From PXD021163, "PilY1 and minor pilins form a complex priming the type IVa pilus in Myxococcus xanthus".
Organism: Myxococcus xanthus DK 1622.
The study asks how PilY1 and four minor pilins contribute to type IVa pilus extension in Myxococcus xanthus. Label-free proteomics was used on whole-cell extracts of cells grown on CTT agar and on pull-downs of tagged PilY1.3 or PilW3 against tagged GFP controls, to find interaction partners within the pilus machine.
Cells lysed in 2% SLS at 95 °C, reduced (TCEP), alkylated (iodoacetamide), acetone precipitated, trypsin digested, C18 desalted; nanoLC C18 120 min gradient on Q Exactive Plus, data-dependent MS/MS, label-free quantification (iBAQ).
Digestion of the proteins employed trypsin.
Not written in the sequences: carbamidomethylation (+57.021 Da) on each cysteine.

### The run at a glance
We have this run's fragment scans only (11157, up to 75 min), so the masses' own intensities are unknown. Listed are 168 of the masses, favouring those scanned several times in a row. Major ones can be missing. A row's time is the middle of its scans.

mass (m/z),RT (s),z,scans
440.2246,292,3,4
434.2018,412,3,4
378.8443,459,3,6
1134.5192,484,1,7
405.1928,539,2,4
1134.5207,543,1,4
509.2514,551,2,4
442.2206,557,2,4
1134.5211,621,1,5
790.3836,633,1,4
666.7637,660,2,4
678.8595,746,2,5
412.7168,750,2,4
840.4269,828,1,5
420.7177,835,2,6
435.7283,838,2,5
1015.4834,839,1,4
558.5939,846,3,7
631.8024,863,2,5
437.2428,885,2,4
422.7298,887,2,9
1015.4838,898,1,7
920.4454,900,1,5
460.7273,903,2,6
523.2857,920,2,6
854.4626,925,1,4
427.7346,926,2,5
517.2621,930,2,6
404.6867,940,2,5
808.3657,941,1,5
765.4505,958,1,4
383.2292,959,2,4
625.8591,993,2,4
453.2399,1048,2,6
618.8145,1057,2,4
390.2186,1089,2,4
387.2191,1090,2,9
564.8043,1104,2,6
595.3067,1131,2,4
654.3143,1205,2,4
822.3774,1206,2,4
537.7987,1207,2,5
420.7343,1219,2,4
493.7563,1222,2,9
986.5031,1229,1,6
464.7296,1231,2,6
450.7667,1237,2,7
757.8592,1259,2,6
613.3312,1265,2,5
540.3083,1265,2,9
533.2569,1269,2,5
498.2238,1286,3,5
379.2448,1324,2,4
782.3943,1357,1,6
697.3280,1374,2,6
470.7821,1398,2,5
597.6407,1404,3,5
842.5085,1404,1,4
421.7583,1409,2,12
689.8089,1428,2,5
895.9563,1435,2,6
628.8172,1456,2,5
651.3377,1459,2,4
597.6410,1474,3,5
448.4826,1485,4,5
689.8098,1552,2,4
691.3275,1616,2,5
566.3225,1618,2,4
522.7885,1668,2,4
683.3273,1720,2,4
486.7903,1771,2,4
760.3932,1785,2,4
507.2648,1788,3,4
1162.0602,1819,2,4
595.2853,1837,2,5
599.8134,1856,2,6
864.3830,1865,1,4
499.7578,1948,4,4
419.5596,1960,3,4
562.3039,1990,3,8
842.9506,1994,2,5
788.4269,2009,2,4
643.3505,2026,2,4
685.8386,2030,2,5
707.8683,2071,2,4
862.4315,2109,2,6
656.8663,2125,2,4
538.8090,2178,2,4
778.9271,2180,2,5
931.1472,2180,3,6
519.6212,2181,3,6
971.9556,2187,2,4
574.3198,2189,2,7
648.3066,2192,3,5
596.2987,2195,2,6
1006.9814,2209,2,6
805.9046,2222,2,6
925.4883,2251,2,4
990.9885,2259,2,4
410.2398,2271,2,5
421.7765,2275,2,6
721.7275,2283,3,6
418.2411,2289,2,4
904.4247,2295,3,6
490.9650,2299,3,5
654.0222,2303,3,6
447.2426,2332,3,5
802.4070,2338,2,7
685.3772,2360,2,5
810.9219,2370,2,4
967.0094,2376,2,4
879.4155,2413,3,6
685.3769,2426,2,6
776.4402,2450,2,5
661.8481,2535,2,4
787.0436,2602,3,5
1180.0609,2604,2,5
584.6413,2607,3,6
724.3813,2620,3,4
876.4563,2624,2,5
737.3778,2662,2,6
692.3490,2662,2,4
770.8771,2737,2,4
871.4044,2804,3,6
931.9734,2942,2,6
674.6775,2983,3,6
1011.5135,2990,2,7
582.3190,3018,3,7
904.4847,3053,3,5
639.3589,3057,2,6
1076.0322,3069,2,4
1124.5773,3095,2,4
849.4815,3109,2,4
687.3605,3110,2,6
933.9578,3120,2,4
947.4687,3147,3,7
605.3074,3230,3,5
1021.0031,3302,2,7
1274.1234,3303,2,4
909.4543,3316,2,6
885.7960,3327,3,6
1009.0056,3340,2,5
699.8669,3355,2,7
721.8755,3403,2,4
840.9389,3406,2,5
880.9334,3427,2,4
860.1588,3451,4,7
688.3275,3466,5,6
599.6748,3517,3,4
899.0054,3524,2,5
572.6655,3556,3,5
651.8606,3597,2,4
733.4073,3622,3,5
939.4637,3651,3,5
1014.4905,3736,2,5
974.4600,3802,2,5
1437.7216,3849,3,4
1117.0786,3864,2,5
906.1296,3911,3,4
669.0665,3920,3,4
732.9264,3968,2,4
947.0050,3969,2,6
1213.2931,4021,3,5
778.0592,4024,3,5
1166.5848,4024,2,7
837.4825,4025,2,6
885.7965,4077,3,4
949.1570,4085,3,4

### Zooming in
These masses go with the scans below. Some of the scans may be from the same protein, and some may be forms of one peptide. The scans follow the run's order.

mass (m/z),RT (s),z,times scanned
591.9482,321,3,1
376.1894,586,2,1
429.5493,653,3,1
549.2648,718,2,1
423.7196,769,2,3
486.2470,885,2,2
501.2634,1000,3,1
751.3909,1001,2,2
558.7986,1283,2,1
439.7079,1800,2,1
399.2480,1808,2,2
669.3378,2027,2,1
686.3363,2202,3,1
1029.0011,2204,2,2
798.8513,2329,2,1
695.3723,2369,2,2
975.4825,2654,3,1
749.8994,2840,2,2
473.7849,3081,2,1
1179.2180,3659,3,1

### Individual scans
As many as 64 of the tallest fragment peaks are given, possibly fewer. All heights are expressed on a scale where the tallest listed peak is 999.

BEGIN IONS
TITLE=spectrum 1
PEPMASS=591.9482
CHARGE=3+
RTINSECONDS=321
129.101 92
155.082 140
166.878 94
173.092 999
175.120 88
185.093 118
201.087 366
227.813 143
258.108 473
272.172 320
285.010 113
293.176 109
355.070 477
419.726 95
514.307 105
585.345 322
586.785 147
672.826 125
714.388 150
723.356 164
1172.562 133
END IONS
Sequences that fit: {"AEGATTATDNQEAGGKPR": "confident"}
Source protein: Bacterial surface antigen (D15) domain-containing protein (MXAN_1188, Q1DD26)
Assigned peaks:
| m/z | ion |
|---|---|
| 173.092 | a2+ |
| 258.108 | b3+ |
| 201.087 | b2+ |
| 585.345 | y6+ |
| 272.172 | y2+ |
| 723.356 | y14++ |
| 714.388 | y7+ |
| 586.785 | y11++ |
| 1172.562 | y11+ |
| 672.826 | y13++ |
| 293.176 | y6++ |
| 514.307 | y5+ |
| 175.120 | y1+ |

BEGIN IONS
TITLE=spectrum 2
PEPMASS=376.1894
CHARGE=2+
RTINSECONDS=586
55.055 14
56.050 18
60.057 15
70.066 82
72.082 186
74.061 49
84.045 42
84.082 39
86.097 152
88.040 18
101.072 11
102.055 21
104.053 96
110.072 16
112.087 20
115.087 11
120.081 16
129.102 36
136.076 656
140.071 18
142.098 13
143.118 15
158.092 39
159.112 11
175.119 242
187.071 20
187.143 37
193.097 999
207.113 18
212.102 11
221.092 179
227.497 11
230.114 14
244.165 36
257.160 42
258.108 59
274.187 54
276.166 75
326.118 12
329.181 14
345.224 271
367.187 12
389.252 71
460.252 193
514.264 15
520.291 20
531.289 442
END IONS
Sequences that fit: {"GYADAVR": "confident"}
Source protein: Peptidase, M20E (Gly-X carboxypeptidase) subfamily (MXAN_2289, Q1DA13)
Assigned peaks:
| m/z | ion |
|---|---|
| 193.097 | a2+ |
| 136.076 | Y immonium |
| 531.289 | y5+ |
| 345.224 | y3+ |
| 175.119 | y1+ |
| 460.252 | y4+ |
| 72.082 | V immonium |
| 221.092 | b2+ |
| 258.108 | internal-ADA |
| 274.187 | y2+ |
| 257.160 | y2-NH3+ |
| 158.092 | y1-NH3+ |
| 187.071 | internal-AD |
| 112.087 | R-NH3 immonium |
| 88.040 | D immonium |
| 514.264 | y5-NH3+ |
| 367.187 | p-H2O++ |

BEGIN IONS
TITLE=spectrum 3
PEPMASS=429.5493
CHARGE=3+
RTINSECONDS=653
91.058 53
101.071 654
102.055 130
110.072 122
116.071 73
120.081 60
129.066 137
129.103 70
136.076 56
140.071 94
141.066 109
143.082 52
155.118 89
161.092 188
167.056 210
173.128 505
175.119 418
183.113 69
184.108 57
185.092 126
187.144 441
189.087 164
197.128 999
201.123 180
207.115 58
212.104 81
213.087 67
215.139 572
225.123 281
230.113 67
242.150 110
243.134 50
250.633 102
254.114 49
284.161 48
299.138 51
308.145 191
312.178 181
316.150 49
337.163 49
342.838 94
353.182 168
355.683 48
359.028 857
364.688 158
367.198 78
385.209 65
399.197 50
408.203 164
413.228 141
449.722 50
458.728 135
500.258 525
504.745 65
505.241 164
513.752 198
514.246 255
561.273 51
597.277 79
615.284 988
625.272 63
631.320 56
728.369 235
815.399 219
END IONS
Sequences that fit: {"ELQTSIDSTHR": "confident"}
Source protein: Xaa-Pro aminopeptidase (pepP, Q1DAR8)
Assigned peaks:
| m/z | ion |
|---|---|
| 615.284 | y5+ |
| 101.071 | Q immonium |
| 215.139 | a2+ |
| 500.258 | y4+ |
| 173.128 | internal-SI-CO |
| 175.119 | y1+ |
| 225.123 | b2-H2O+ |
| 514.246 | y9-NH3++ |
| 728.369 | y6+ |
| 815.399 | y7+ |
| 513.752 | y9-H2O++ |
| 308.145 | y5++ |
| 161.092 | internal-TS-CO |
| 312.178 | y2+ |
| 201.123 | internal-SI |
| 353.182 | b3-H2O+ |
| 189.087 | internal-TS |
| 408.203 | y7++ |
| 364.688 | y6++ |
| 413.228 | y3+ |
| 458.728 | y8++ |
| 102.055 | a1+ |
| 110.072 | H immonium |
| 242.150 | internal-LQ |
| 250.633 | y4++ |
| 212.104 | internal-QT-H2O |
| 597.277 | y5-H2O+ |
| 183.113 | internal-SI-H2O |
| 230.113 | internal-QT |
| 207.115 | y3++ |
| 299.138 | y5-H2O++ |
| 399.197 | y7-H2O++ |
| 449.722 | y8-H2O++ |
| 243.134 | b2+ |
| 316.150 | internal-SID |
| 355.683 | y6-H2O++ |

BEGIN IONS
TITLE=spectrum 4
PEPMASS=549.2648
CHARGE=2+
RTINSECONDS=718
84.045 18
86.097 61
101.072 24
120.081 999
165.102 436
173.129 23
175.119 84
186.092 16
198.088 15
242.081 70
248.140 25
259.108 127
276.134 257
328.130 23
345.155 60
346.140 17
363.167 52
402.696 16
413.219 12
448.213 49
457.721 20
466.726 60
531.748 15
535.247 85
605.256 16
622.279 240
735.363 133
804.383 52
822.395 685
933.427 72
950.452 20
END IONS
Sequences that fit: {"FQSLSSGSER": "confident"}
Source protein: Lipoprotein (MXAN_2792, Q1D8L4)
Assigned peaks:
| m/z | ion |
|---|---|
| 120.081 | F immonium |
| 822.395 | y8+ |
| 276.134 | b2+ |
| 622.279 | y6+ |
| 735.363 | y7+ |
| 259.108 | b2-NH3+ |
| 535.247 | y5+ |
| 175.119 | y1+ |
| 933.427 | y9-NH3+ |
| 86.097 | L/I immonium |
| 345.155 | b3-H2O+ |
| 466.726 | y9-H2O++ |
| 363.167 | b3+ |
| 804.383 | y8-H2O+ |
| 448.213 | y4+ |
| 248.140 | a2+ |
| 101.072 | Q immonium |
| 950.452 | y9+ |
| 84.045 | E-H2O immonium |
| 346.140 | b3-NH3+ |
| 402.696 | y8-H2O++ |
| 605.256 | y6-NH3+ |

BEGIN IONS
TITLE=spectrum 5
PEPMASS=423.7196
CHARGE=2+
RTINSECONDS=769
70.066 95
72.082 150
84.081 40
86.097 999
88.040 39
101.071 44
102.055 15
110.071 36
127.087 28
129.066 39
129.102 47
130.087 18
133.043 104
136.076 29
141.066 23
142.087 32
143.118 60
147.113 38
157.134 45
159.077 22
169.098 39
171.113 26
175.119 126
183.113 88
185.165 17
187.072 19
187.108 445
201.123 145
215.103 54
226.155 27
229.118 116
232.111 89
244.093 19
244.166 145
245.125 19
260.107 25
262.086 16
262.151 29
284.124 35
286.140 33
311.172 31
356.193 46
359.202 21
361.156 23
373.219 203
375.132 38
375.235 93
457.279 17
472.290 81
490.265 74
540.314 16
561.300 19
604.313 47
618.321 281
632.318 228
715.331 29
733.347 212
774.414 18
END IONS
Sequences that fit: {"LDGADLSR": "confident"}
Source protein: Peptidase, M20E (Gly-X carboxypeptidase) subfamily (MXAN_2289, Q1DA13)
Assigned peaks:
| m/z | ion |
|---|---|
| 86.097 | L/I immonium |
| 618.321 | y6+ |
| 733.347 | y7+ |
| 201.123 | a2+ |
| 175.119 | y1+ |
| 229.118 | b2+ |
| 375.235 | y3+ |
| 490.265 | y4+ |
| 101.071 | internal-GA-CO |
| 129.066 | internal-GA |
| 88.040 | D immonium |
| 286.140 | b3+ |
| 262.151 | y2+ |
| 715.331 | y7-H2O+ |
| 159.077 | internal-AD-CO |
| 561.300 | y5+ |
| 187.072 | internal-AD |
| 245.125 | y2-NH3+ |
| 244.093 | internal-DGA |
Likely also present: DVCVPTR, 2+, precursor 423.71. Ions: b2+ 215.103, y3+ 373.219, b3+ 375.132, y4+ 472.290, y5+ 632.318

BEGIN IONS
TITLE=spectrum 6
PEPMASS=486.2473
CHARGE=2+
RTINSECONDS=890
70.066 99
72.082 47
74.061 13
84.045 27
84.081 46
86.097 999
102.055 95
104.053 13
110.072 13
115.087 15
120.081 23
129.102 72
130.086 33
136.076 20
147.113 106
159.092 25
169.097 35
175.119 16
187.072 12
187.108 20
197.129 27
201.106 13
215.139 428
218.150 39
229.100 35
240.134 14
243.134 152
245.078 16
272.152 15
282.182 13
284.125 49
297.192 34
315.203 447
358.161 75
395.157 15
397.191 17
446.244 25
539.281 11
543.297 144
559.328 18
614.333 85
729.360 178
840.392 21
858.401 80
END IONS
Sequences that fit: {"LEDAPMPAK": "confident"}
Source protein: Peptidase, M20E (Gly-X carboxypeptidase) subfamily (MXAN_2289, Q1DA13)
Assigned peaks:
| m/z | ion |
|---|---|
| 86.097 | L/I immonium |
| 315.203 | y3+ |
| 215.139 | a2+ |
| 729.360 | y7+ |
| 243.134 | b2+ |
| 543.297 | y5+ |
| 147.113 | y1+ |
| 70.066 | P immonium |
| 102.055 | E immonium |
| 614.333 | y6+ |
| 858.401 | y8+ |
| 358.161 | b3+ |
| 129.102 | y1-H2O+ |
| 284.125 | internal-DAP |
| 84.081 | K-NH3 immonium |
| 218.150 | y2+ |
| 169.097 | internal-AP |
| 229.100 | internal-PM |
| 297.192 | y3-H2O+ |
| 130.086 | y1-NH3+ |
| 84.045 | E-H2O immonium |
| 446.244 | y4+ |
| 840.392 | y8-H2O+ |
| 397.191 | internal-APMP |
| 245.078 | internal-ED |
| 272.152 | y5++ |
| 104.053 | M immonium |
| 201.106 | internal-PM-CO |
| 187.072 | internal-DA |

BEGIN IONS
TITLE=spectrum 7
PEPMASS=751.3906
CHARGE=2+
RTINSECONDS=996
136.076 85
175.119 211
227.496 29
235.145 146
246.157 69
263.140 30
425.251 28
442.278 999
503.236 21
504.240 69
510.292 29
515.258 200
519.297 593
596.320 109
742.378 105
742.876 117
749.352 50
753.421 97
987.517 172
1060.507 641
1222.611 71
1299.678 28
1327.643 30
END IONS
Sequences that fit: {"YVSDQRPVDGPLR": "fairly confident"}
Source protein: Lipoprotein (MXAN_2792, Q1D8L4)
Assigned peaks:
| m/z | ion |
|---|---|
| 442.278 | y4+ |
| 1060.507 | b9+ |
| 519.297 | y9++ |
| 175.119 | y1+ |
| 235.145 | a2+ |
| 742.876 | p-NH3++ |
| 742.378 | p-H2O++ |
| 753.421 | y7+ |
| 136.076 | Y immonium |
| 1222.611 | y11-NH3+ |
| 749.352 | b6+ |
| 263.140 | b2+ |
| 510.292 | y9-H2O++ |
| 425.251 | y4-NH3+ |

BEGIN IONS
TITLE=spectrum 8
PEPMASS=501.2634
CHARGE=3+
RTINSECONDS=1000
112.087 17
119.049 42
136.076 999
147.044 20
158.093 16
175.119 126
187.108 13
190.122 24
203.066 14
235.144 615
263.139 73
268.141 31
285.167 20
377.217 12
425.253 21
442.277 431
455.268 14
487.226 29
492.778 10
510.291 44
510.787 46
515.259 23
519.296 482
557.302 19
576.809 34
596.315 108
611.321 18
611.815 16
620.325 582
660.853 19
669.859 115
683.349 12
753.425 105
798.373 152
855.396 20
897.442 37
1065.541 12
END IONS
The same neutral mass as scan 7, in a different charge state and at about the same time. Shared peaks include scan 7's b2+, y1+, y4+, y7+ and y9++.
Sequences that fit: {"YVSDQRPVDGPLR": "confident"}
Source protein: Lipoprotein (MXAN_2792, Q1D8L4)
Assigned peaks:
| m/z | ion |
|---|---|
| 136.076 | Y immonium |
| 235.144 | a2+ |
| 620.325 | y11++ |
| 519.296 | y9++ |
| 442.277 | y4+ |
| 175.119 | y1+ |
| 669.859 | y12++ |
| 753.425 | y7+ |
| 263.139 | b2+ |
| 510.787 | y9-NH3++ |
| 510.291 | y9-H2O++ |
| 576.809 | y10++ |
| 487.226 | internal-SDQR |
| 425.253 | y4-NH3+ |
| 285.167 | internal-QR |
| 660.853 | y12-H2O++ |
| 557.302 | y5+ |
| 611.321 | y11-H2O++ |
| 112.087 | R-NH3 immonium |
| 158.093 | y1-NH3+ |
| 611.815 | y11-NH3++ |
| 455.268 | y8++ |
| 203.066 | internal-SD |
| 187.108 | internal-VS |
| 377.217 | y7++ |

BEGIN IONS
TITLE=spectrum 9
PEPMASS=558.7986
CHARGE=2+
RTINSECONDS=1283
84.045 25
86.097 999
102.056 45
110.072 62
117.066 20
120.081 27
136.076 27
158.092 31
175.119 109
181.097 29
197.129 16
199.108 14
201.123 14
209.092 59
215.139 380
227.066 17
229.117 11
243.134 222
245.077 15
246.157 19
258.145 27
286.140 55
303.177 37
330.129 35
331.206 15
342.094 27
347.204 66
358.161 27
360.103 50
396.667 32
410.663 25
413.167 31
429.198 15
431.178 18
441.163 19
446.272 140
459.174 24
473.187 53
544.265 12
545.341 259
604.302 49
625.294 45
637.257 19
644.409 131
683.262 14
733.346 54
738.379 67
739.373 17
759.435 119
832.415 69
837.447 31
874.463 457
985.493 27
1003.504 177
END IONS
Sequences that fit: {"IEDDVVVTAR": "confident"}
Source protein: Xaa-Pro aminopeptidase (pepP, Q1DAR8)
Assigned peaks:
| m/z | ion |
|---|---|
| 86.097 | L/I immonium |
| 874.463 | y8+ |
| 215.139 | a2+ |
| 545.341 | y5+ |
| 243.134 | b2+ |
| 1003.504 | y9+ |
| 446.272 | y4+ |
| 644.409 | y6+ |
| 759.435 | y7+ |
| 175.119 | y1+ |
| 347.204 | y3+ |
| 473.187 | b4+ |
| 360.103 | internal-EDD |
| 102.056 | E immonium |
| 330.129 | internal-DDV |
| 158.092 | y1-NH3+ |
| 342.094 | internal-EDD-H2O |
| 358.161 | b3+ |
| 985.493 | y9-H2O+ |
| 84.045 | E-H2O immonium |
| 459.174 | internal-EDDV |
| 246.157 | y2+ |
| 227.066 | internal-ED-H2O |
| 245.077 | internal-ED |
| 429.198 | internal-DDVV |
| 201.123 | internal-VT |
Likely also present: DGIVESVDAGR, 2+, precursor 559.28. Ions: b3+ 286.140, y3+ 303.177, y6+ 604.302, y7+ 733.346, y8+ 832.415

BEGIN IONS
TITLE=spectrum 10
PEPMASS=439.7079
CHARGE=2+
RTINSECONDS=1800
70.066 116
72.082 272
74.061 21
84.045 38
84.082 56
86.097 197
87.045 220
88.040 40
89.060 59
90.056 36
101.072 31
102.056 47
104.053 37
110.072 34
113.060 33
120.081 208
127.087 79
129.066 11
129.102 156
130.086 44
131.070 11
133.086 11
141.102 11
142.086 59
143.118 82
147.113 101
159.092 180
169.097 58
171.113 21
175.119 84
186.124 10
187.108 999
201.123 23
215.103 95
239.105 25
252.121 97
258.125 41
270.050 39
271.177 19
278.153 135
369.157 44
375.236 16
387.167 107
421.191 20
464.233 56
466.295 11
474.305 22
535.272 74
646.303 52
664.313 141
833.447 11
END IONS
Sequences that fit: {"DVEAWMK": "confident"}
Source protein: Xaa-Pro aminopeptidase (pepP, Q1DAR8)
Assigned peaks:
| m/z | ion |
|---|---|
| 187.108 | a2+ |
| 72.082 | V immonium |
| 159.092 | W immonium |
| 129.102 | y1-H2O+ |
| 664.313 | y5+ |
| 278.153 | y2+ |
| 387.167 | internal-EAW |
| 147.113 | y1+ |
| 215.103 | b2+ |
| 535.272 | y4+ |
| 84.082 | K-NH3 immonium |
| 464.233 | y3+ |
| 646.303 | y5-H2O+ |
| 102.056 | E immonium |
| 369.157 | internal-EAW-H2O |
| 130.086 | y1-NH3+ |
| 258.125 | internal-AW |
| 88.040 | a1+ |
| 84.045 | E-H2O immonium |
| 104.053 | M immonium |

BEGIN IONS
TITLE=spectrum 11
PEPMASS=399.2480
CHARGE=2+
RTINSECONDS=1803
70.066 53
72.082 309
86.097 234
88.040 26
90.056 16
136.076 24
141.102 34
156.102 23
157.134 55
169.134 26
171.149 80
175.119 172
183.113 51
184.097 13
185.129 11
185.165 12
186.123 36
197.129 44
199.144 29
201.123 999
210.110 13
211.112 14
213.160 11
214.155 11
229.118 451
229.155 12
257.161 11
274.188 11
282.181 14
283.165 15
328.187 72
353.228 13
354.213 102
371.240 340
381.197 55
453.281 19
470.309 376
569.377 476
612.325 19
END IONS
Sequences that fit: {"DLVVPVR": "confident"}
Source protein: Lipoprotein (MXAN_2792, Q1D8L4)
Assigned peaks:
| m/z | ion |
|---|---|
| 201.123 | a2+ |
| 569.377 | y5+ |
| 229.118 | b2+ |
| 470.309 | y4+ |
| 371.240 | y3+ |
| 72.082 | V immonium |
| 86.097 | L/I immonium |
| 175.119 | y1+ |
| 354.213 | y3-NH3+ |
| 171.149 | internal-VV-CO |
| 328.187 | b3+ |
| 70.066 | P immonium |
| 197.129 | internal-VP |
| 199.144 | internal-VV |
| 88.040 | a1+ |
| 169.134 | internal-VP-CO |
| 453.281 | y4-NH3+ |
| 353.228 | y3-H2O+ |
| 185.165 | internal-LV-CO |
| 257.161 | y2-NH3+ |
| 213.160 | internal-LV |
| 274.188 | y2+ |

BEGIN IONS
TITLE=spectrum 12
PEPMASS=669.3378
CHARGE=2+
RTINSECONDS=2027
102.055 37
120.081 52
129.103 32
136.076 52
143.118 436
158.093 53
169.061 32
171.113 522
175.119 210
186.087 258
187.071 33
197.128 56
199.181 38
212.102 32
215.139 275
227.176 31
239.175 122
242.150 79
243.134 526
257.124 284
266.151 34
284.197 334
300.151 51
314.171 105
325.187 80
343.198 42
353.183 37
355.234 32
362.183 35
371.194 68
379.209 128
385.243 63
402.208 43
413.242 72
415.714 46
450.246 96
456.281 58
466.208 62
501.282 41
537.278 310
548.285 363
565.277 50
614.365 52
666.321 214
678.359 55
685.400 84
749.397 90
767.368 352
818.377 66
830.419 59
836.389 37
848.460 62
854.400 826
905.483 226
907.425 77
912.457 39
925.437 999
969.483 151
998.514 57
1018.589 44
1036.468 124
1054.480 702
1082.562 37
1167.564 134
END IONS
Sequences that fit: {"GLLEASTESAGFR": "confident"}
Source protein: Lipoprotein (MXAN_2792, Q1D8L4)
Assigned peaks:
| m/z | ion |
|---|---|
| 925.437 | y9+ |
| 854.400 | y8+ |
| 1054.480 | y10+ |
| 243.134 | internal-LE |
| 171.113 | b2+ |
| 143.118 | a2+ |
| 767.368 | y7+ |
| 284.197 | b3+ |
| 537.278 | y5+ |
| 215.139 | internal-LE-CO |
| 666.321 | y6+ |
| 175.119 | y1+ |
| 1167.564 | y11+ |
| 379.209 | y3+ |
| 1036.468 | y10-H2O+ |
| 314.171 | internal-LEA |
| 450.246 | y4+ |
| 907.425 | y9-H2O+ |
| 413.242 | b4+ |
| 385.243 | a4+ |
| 158.093 | y1-NH3+ |
| 120.081 | F immonium |
| 199.181 | internal-LL-CO |
| 102.055 | E immonium |
| 836.389 | y8-H2O+ |
| 362.183 | y3-NH3+ |
| 227.176 | internal-LL |
Likely also present: ANALGYALVGSM[Oxidation]R, 2+, precursor 669.84. Ions: b2+ 186.087, b3+ 257.124, y4+ 466.208, y5+ 565.277, y6+ 678.359, y7+ 749.397, y8+ 912.457, y9+ 969.483, y10+ 1082.562

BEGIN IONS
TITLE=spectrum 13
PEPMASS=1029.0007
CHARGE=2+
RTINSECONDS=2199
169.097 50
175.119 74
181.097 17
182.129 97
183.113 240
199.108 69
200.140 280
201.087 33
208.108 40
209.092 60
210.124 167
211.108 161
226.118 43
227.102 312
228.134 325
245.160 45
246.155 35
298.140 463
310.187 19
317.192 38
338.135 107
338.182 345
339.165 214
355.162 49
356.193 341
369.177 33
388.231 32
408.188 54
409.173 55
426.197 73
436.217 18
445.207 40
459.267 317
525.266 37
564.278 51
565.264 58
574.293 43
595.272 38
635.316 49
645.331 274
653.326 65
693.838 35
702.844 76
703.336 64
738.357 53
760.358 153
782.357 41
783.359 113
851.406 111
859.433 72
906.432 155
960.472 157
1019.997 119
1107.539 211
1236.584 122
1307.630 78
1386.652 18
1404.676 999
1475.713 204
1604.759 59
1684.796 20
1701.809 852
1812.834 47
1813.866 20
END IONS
Sequences that fit: {"QVQPEAPAEFTVDADAAAAR": "confident"}
Source protein: Peptidase, M20E (Gly-X carboxypeptidase) subfamily (MXAN_2289, Q1DA13)
Assigned peaks:
| m/z | ion |
|---|---|
| 1404.676 | y14+ |
| 1701.809 | y17+ |
| 298.140 | internal-PEA |
| 338.182 | b3-H2O+ |
| 356.193 | b3+ |
| 228.134 | b2+ |
| 459.267 | y5+ |
| 227.102 | internal-PE |
| 200.140 | a2+ |
| 645.331 | y7+ |
| 339.165 | b3-NH3+ |
| 1107.539 | y11+ |
| 1475.713 | y15+ |
| 210.124 | b2-H2O+ |
| 211.108 | b2-NH3+ |
| 960.472 | y10+ |
| 906.432 | y18-H2O++ |
| 760.358 | y8+ |
| 1236.584 | y12+ |
| 1019.997 | p-H2O++ |
| 851.406 | y17++ |
| 1307.630 | y13+ |
| 702.844 | y14++ |
| 175.119 | y1+ |
| 426.197 | internal-QPEA |
| 859.433 | y9+ |
| 199.108 | internal-PE-CO |
| 653.326 | b6+ |
| 209.092 | internal-PE-H2O |
| 1604.759 | y16+ |
| 565.264 | b5-NH3+ |
| 738.357 | y15++ |
| 564.278 | b5-H2O+ |
| 169.097 | internal-AP |
| 635.316 | b6-H2O+ |
| 355.162 | internal-QPE |
| 1812.834 | y18-NH3+ |
| 574.293 | y6+ |
| 226.118 | internal-QP |
| 445.207 | internal-PAEF |
| 595.272 | internal-PEAPAE |
| 317.192 | y3+ |
| 693.838 | y14-H2O++ |
| 246.155 | y2+ |
| 201.087 | internal-EA |
| 369.177 | internal-EAPA |
| 388.231 | y4+ |
| 1684.796 | y17-NH3+ |
| 1386.652 | y14-H2O+ |
| 436.217 | b4-NH3+ |

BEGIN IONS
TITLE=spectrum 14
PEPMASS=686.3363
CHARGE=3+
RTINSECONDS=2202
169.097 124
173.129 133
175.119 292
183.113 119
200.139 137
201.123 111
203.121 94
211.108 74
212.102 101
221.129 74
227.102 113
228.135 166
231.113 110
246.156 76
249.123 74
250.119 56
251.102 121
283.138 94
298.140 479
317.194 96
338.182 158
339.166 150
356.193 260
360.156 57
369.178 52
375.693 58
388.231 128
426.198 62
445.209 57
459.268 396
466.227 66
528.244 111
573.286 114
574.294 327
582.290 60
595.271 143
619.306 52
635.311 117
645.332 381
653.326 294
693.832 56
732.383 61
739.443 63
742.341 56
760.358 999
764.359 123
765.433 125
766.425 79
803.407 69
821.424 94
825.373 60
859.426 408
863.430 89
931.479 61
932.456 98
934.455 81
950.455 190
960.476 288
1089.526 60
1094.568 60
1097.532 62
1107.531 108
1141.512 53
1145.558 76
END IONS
The same neutral mass as scan 13, in a different charge state and at about the same time. The peaks in common include that scan's y3+, y4+, y5+, y6+, y7+, y8+, y9+ and y10+.
Sequences that fit: {"QVQPEAPAEFTVDADAAAAR": "confident"}
Source protein: Peptidase, M20E (Gly-X carboxypeptidase) subfamily (MXAN_2289, Q1DA13)
Assigned peaks:
| m/z | ion |
|---|---|
| 760.358 | y8+ |
| 298.140 | internal-PEA |
| 859.426 | y9+ |
| 459.268 | y5+ |
| 645.332 | y7+ |
| 574.294 | y6+ |
| 653.326 | b6+ |
| 175.119 | y1+ |
| 960.476 | y10+ |
| 356.193 | b3+ |
| 950.455 | b9+ |
| 228.135 | b2+ |
| 338.182 | b3-H2O+ |
| 339.166 | b3-NH3+ |
| 595.271 | internal-PEAPAE |
| 200.139 | a2+ |
| 173.129 | internal-TV-CO |
| 388.231 | y4+ |
| 169.097 | internal-AP |
| 183.113 | internal-TV-H2O |
| 635.311 | b6-H2O+ |
| 227.102 | internal-PE |
| 201.123 | internal-TV |
| 231.113 | internal-FT-H2O |
| 932.456 | b9-H2O+ |
| 317.194 | y3+ |
| 821.424 | b8+ |
| 246.156 | y2+ |
| 221.129 | internal-FT-CO |
| 211.108 | b2-NH3+ |
| 249.123 | internal-FT |
| 803.407 | b8-H2O+ |
| 466.227 | internal-PEAPA |
| 1097.532 | b10+ |
| 426.198 | internal-QPEA |
| 582.290 | b5+ |
| 1089.526 | y11-H2O+ |
| 445.209 | internal-PAEF |
| 693.832 | y14-H2O++ |
| 369.178 | internal-EAPA |

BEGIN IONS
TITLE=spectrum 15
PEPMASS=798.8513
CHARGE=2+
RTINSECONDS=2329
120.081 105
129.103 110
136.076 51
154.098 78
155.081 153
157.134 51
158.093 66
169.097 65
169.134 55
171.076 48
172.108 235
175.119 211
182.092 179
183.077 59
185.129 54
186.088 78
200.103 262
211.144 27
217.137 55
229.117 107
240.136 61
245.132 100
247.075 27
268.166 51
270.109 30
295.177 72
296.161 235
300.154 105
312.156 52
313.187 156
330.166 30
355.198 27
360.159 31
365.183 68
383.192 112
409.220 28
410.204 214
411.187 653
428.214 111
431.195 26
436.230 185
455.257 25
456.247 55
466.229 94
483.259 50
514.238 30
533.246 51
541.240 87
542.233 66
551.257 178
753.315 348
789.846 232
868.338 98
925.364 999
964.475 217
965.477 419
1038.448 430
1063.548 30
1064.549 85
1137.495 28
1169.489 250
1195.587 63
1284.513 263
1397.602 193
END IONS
Sequences that fit: {"QALDMLGDSDDFNR": "confident"}
Source protein: Phosphoenolpyruvate carboxykinase [GTP] (pckG, Q1DCV2)
Assigned peaks:
| m/z | ion |
|---|---|
| 925.364 | y8+ |
| 411.187 | b4-NH3+ |
| 1038.448 | y9+ |
| 753.315 | y6+ |
| 1284.513 | y11+ |
| 200.103 | b2+ |
| 1169.489 | y10+ |
| 172.108 | a2+ |
| 296.161 | b3-NH3+ |
| 789.846 | p-H2O++ |
| 410.204 | b4-H2O+ |
| 175.119 | y1+ |
| 1397.602 | y12+ |
| 436.230 | y3+ |
| 182.092 | b2-H2O+ |
| 551.257 | y4+ |
| 313.187 | b3+ |
| 428.214 | b4+ |
| 229.117 | internal-LD |
| 300.154 | internal-ALD |
| 120.081 | F immonium |
| 245.132 | internal-ML |
| 868.338 | y7+ |
| 541.240 | b5-H2O+ |
| 295.177 | b3-H2O+ |
| 158.093 | y1-NH3+ |
| 542.233 | b5-NH3+ |
| 183.077 | b2-NH3+ |
| 217.137 | internal-ML-CO |
| 185.129 | internal-AL |
| 157.134 | internal-AL-CO |
| 533.246 | y4-H2O+ |
| 360.159 | internal-LDM |
| 247.075 | internal-DM |
| 431.195 | internal-ALDM |

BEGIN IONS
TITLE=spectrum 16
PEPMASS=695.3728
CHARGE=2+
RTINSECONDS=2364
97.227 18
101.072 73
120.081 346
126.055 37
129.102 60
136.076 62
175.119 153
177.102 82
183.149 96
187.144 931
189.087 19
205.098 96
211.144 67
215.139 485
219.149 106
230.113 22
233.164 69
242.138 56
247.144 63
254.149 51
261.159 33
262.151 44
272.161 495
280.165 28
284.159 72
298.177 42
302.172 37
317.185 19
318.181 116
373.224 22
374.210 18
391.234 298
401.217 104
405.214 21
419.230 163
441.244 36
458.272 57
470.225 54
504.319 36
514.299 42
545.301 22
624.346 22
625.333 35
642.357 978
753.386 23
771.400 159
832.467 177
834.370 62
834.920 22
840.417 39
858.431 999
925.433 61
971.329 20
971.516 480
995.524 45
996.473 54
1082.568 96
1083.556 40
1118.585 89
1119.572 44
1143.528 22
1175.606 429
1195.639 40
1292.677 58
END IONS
Sequences that fit: {"TLGFISEPSPVSR": "confident"}
Source protein: Peptidase, M20E (Gly-X carboxypeptidase) subfamily (MXAN_2289, Q1DA13)
Assigned peaks:
| m/z | ion |
|---|---|
| 858.431 | y8+ |
| 642.357 | y6+ |
| 187.144 | a2+ |
| 272.161 | b3+ |
| 215.139 | b2+ |
| 971.516 | y9+ |
| 1175.606 | y11+ |
| 120.081 | F immonium |
| 391.234 | a4+ |
| 419.230 | b4+ |
| 771.400 | y7+ |
| 175.119 | y1+ |
| 318.181 | internal-LGF |
| 401.217 | b4-H2O+ |
| 205.098 | internal-GF |
| 1118.585 | y10+ |
| 177.102 | internal-GF-CO |
| 284.159 | internal-SPV |
| 233.164 | internal-FI-CO |
| 458.272 | y4+ |
| 254.149 | b3-H2O+ |
| 262.151 | y2+ |
| 514.299 | b5-H2O+ |
| 840.417 | y8-H2O+ |
| 441.244 | y4-NH3+ |
| 625.333 | y6-NH3+ |
| 261.159 | internal-FI |
| 753.386 | y7-H2O+ |
| 624.346 | y6-H2O+ |
| 545.301 | y5+ |
| 405.214 | internal-GFIS |

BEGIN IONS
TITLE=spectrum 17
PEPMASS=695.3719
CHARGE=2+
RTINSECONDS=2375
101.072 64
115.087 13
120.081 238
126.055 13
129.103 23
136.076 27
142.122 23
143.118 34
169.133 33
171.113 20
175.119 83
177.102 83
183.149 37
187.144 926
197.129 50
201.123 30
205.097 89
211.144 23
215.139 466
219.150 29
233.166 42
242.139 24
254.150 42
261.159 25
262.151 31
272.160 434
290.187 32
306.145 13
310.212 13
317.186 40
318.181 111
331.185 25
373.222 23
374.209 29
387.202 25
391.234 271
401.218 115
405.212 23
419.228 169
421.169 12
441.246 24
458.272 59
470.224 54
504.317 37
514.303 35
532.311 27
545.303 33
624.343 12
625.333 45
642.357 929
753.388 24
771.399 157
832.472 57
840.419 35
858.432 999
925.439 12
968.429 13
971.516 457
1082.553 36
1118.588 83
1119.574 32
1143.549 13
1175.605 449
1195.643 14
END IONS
The same precursor as scan 16 and at about the same time. Recurring here: scan 16's y4+, y5+, y6+, y7+, y8+, y9+, y10+ and y11+.
Sequences that fit: {"TLGFISEPSPVSR": "confident"}
Source protein: Peptidase, M20E (Gly-X carboxypeptidase) subfamily (MXAN_2289, Q1DA13)
Assigned peaks:
| m/z | ion |
|---|---|
| 858.432 | y8+ |
| 642.357 | y6+ |
| 187.144 | a2+ |
| 215.139 | b2+ |
| 971.516 | y9+ |
| 1175.605 | y11+ |
| 272.160 | b3+ |
| 391.234 | a4+ |
| 120.081 | F immonium |
| 419.228 | b4+ |
| 771.399 | y7+ |
| 401.218 | b4-H2O+ |
| 318.181 | internal-LGF |
| 205.097 | internal-GF |
| 1118.588 | y10+ |
| 177.102 | internal-GF-CO |
| 175.119 | y1+ |
| 458.272 | y4+ |
| 197.129 | b2-H2O+ |
| 625.333 | y6-NH3+ |
| 233.166 | internal-FI-CO |
| 254.150 | b3-H2O+ |
| 504.317 | a5+ |
| 514.303 | b5-H2O+ |
| 840.419 | y8-H2O+ |
| 143.118 | internal-LG-CO |
| 545.303 | y5+ |
| 262.151 | y2+ |
| 201.123 | internal-IS |
| 532.311 | b5+ |
| 261.159 | internal-FI |
| 441.246 | y4-NH3+ |
| 753.388 | y7-H2O+ |
| 405.212 | internal-GFIS |
| 171.113 | internal-LG |
| 624.343 | y6-H2O+ |

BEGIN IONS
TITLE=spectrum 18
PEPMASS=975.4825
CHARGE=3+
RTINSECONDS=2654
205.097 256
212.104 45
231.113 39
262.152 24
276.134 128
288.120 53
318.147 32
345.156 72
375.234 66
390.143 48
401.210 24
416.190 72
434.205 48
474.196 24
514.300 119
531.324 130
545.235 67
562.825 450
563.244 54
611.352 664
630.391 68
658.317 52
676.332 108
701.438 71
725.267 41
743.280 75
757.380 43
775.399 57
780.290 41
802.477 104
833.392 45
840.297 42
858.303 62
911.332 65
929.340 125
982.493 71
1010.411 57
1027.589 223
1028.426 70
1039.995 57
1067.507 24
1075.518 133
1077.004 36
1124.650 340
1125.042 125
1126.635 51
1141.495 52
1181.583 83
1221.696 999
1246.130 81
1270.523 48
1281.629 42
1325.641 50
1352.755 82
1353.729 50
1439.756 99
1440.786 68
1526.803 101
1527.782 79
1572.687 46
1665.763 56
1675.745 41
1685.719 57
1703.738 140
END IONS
Sequences that fit: {"GFASAELVADGEGGHSSMPPPQTAVGVLSR": "confident"}
Source protein: Peptidase, M20E (Gly-X carboxypeptidase) subfamily (MXAN_2289, Q1DA13)
Assigned peaks:
| m/z | ion |
|---|---|
| 1221.696 | y12+ |
| 611.352 | y12++ |
| 562.825 | y11++ |
| 1124.650 | y11+ |
| 205.097 | b2+ |
| 1027.589 | y10+ |
| 1703.738 | b18+ |
| 1075.518 | y22++ |
| 531.324 | y5+ |
| 276.134 | b3+ |
| 1125.042 | y23++ |
| 514.300 | y10++ |
| 676.332 | b7+ |
| 802.477 | y8+ |
| 1526.803 | y15+ |
| 1439.756 | y14+ |
| 1181.583 | y24++ |
| 1352.755 | y13+ |
| 1246.130 | y25++ |
| 345.156 | b4-H2O+ |
| 416.190 | b5-H2O+ |
| 701.438 | y7+ |
| 982.493 | y20++ |
| 630.391 | y6+ |
| 545.235 | b6-H2O+ |
| 375.234 | y3+ |
| 1685.719 | b18-H2O+ |
| 775.399 | b8+ |
| 1039.995 | y21++ |
| 563.244 | b6+ |
| 288.120 | internal-SAE |
| 658.317 | b7-H2O+ |
| 434.205 | b5+ |
| 1572.687 | b17+ |
| 757.380 | b8-H2O+ |
| 1281.629 | y26++ |
| 1675.745 | a18+ |
| 262.152 | y2+ |

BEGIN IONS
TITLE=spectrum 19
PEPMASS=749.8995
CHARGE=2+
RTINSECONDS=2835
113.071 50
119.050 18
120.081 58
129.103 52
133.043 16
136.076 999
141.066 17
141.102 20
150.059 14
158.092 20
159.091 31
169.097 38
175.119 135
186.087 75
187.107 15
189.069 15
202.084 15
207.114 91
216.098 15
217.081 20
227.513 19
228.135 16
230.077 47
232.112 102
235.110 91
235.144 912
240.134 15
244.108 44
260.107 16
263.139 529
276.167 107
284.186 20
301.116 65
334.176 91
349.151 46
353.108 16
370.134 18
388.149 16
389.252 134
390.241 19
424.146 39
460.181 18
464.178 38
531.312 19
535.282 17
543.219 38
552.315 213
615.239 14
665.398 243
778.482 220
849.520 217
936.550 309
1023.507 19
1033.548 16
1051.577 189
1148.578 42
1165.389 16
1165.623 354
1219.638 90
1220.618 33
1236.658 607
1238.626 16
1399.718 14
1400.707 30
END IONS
Sequences that fit: {"VYANDSALLYLTR": "confident"}
Source protein: Lipoprotein (MXAN_2792, Q1D8L4)
Assigned peaks:
| m/z | ion |
|---|---|
| 136.076 | Y immonium |
| 235.144 | a2+ |
| 1236.658 | y11+ |
| 263.139 | b2+ |
| 1165.623 | y10+ |
| 936.550 | y8+ |
| 665.398 | y5+ |
| 778.482 | y6+ |
| 849.520 | y7+ |
| 552.315 | y4+ |
| 1051.577 | y9+ |
| 175.119 | y1+ |
| 389.252 | y3+ |
| 276.167 | y2+ |
| 235.110 | internal-YA |
| 207.114 | internal-YA-CO |
| 334.176 | b3+ |
| 1219.638 | y11-NH3+ |
| 186.087 | internal-AN |
| 301.116 | internal-AND |
| 230.077 | internal-ND |
| 349.151 | internal-YAN |
| 464.178 | internal-YAND |
| 158.092 | y1-NH3+ |
| 390.241 | internal-LLY |
| 535.282 | y4-NH3+ |
| 388.149 | internal-ANDS |
| 202.084 | internal-ND-CO |
| 1399.718 | y12+ |

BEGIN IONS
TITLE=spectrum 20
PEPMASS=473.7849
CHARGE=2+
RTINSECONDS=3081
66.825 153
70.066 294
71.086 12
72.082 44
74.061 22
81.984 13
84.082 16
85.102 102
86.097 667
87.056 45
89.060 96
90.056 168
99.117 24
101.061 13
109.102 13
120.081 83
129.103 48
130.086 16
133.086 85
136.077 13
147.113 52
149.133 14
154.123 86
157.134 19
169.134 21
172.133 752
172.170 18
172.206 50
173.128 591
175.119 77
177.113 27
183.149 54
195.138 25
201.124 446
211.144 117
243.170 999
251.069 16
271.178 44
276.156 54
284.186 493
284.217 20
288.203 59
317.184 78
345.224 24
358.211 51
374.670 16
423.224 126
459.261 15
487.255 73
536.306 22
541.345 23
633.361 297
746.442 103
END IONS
Sequences that fit: {"SLLPLFEK": "confident"}
Source protein: Medium-chain fatty acid--CoA ligase (alkK, Q1CYM5)
Assigned peaks:
| m/z | ion |
|---|---|
| 86.097 | L/I immonium |
| 173.128 | a2+ |
| 201.124 | b2+ |
| 633.361 | y5+ |
| 70.066 | P immonium |
| 423.224 | y3+ |
| 211.144 | internal-LP |
| 746.442 | y6+ |
| 120.081 | F immonium |
| 317.184 | y5++ |
| 487.255 | internal-PLFE |
| 276.156 | y2+ |
| 183.149 | internal-LP-CO |
| 147.113 | y1+ |
| 358.211 | internal-PLF |
| 129.103 | y1-H2O+ |
| 536.306 | y4+ |
| 84.082 | K-NH3 immonium |
| 130.086 | y1-NH3+ |

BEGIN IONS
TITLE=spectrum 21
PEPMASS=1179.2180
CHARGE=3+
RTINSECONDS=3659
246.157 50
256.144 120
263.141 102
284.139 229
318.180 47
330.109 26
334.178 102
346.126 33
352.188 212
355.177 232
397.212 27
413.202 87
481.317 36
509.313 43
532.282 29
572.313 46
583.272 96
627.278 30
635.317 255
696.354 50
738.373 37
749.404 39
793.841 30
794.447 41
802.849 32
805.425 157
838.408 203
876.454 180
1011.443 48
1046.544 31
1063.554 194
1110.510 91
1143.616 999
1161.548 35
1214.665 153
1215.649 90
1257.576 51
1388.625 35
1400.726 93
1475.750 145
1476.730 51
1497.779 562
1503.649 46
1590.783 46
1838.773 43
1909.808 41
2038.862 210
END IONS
Sequences that fit: {"TEDLEGTQHVFMDTYAAEPWAPGLAGLPYEAR": "confident"}
Source protein: Lipoprotein (MXAN_2792, Q1D8L4)
Assigned peaks:
| m/z | ion |
|---|---|
| 1143.616 | y11+ |
| 1497.779 | y14+ |
| 635.317 | y5+ |
| 355.177 | internal-PWA |
| 284.139 | internal-PW |
| 2038.862 | b18+ |
| 876.454 | y8+ |
| 805.425 | y7+ |
| 1214.665 | y12+ |
| 256.144 | internal-PW-CO |
| 1400.726 | y13+ |
| 1110.510 | b10+ |
| 1257.576 | b11+ |
| 246.157 | y2+ |
| 1011.443 | b9+ |
| 572.313 | y11++ |
| 1503.649 | b13+ |
| 1838.773 | b16+ |
| 509.313 | internal-PGLAGL |
| 1909.808 | b17+ |
| 749.404 | y14++ |
| 1388.625 | b12+ |
| 346.126 | b3+ |
| 802.849 | b14++ |
| 1046.544 | y10+ |
| 793.841 | b14-H2O++ |

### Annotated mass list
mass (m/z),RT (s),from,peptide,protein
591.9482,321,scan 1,AEGATTATDNQEAGGKPR,Bacterial surface antigen (D15) domain-containing protein (Q1DD26)
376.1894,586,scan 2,GYADAVR,"Peptidase, M20E (Gly-X carboxypeptidase) subfamily (Q1DA13)"
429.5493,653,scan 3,ELQTSIDSTHR,pepP
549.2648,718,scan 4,FQSLSSGSER,Lipoprotein (Q1D8L4)
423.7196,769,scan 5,LDGADLSR,"Peptidase, M20E (Gly-X carboxypeptidase) subfamily (Q1DA13)"
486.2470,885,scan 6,LEDAPMPAK,"Peptidase, M20E (Gly-X carboxypeptidase) subfamily (Q1DA13)"
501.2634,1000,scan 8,YVSDQRPVDGPLR,Lipoprotein (Q1D8L4)
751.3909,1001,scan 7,YVSDQRPVDGPLR,Lipoprotein (Q1D8L4)
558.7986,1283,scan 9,IEDDVVVTAR,pepP
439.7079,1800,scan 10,DVEAWMK,pepP
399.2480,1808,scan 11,DLVVPVR,Lipoprotein (Q1D8L4)
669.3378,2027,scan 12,GLLEASTESAGFR,Lipoprotein (Q1D8L4)
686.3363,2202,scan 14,QVQPEAPAEFTVDADAAAAR,"Peptidase, M20E (Gly-X carboxypeptidase) subfamily (Q1DA13)"
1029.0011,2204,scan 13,QVQPEAPAEFTVDADAAAAR,"Peptidase, M20E (Gly-X carboxypeptidase) subfamily (Q1DA13)"
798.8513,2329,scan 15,QALDMLGDSDDFNR,pckG
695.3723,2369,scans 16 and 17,TLGFISEPSPVSR,"Peptidase, M20E (Gly-X carboxypeptidase) subfamily (Q1DA13)"
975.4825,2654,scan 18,GFASAELVADGEGGHSSMPPPQTAVGVLSR,"Peptidase, M20E (Gly-X carboxypeptidase) subfamily (Q1DA13)"
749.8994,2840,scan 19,VYANDSALLYLTR,Lipoprotein (Q1D8L4)
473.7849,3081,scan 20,SLLPLFEK,alkK
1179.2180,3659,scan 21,TEDLEGTQHVFMDTYAAEPWAPGLAGLPYEAR,Lipoprotein (Q1D8L4)

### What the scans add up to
- Scans 2, 5, 6, 13, 14, 16, 17 and 18: 6 peptides of Peptidase, M20E (Gly-X carboxypeptidase) subfamily (MXAN_2289, Q1DA13). These scans cover residues 32-51, 243-272, 277-285, 389-401, 452-459 and 471-477 of its 488 residues.
- Scans 3, 9 and 10: 3 peptides of Xaa-Pro aminopeptidase (pepP, Q1DAR8). These scans cover residues 245-255, 471-480 and 495-501 of its 516 residues.
- Scans 4, 7, 8, 11, 12, 19 and 21: 6 peptides of Lipoprotein (MXAN_2792, Q1D8L4). These scans cover residues 119-125, 157-169, 172-197 and 325-366 of its 392 residues.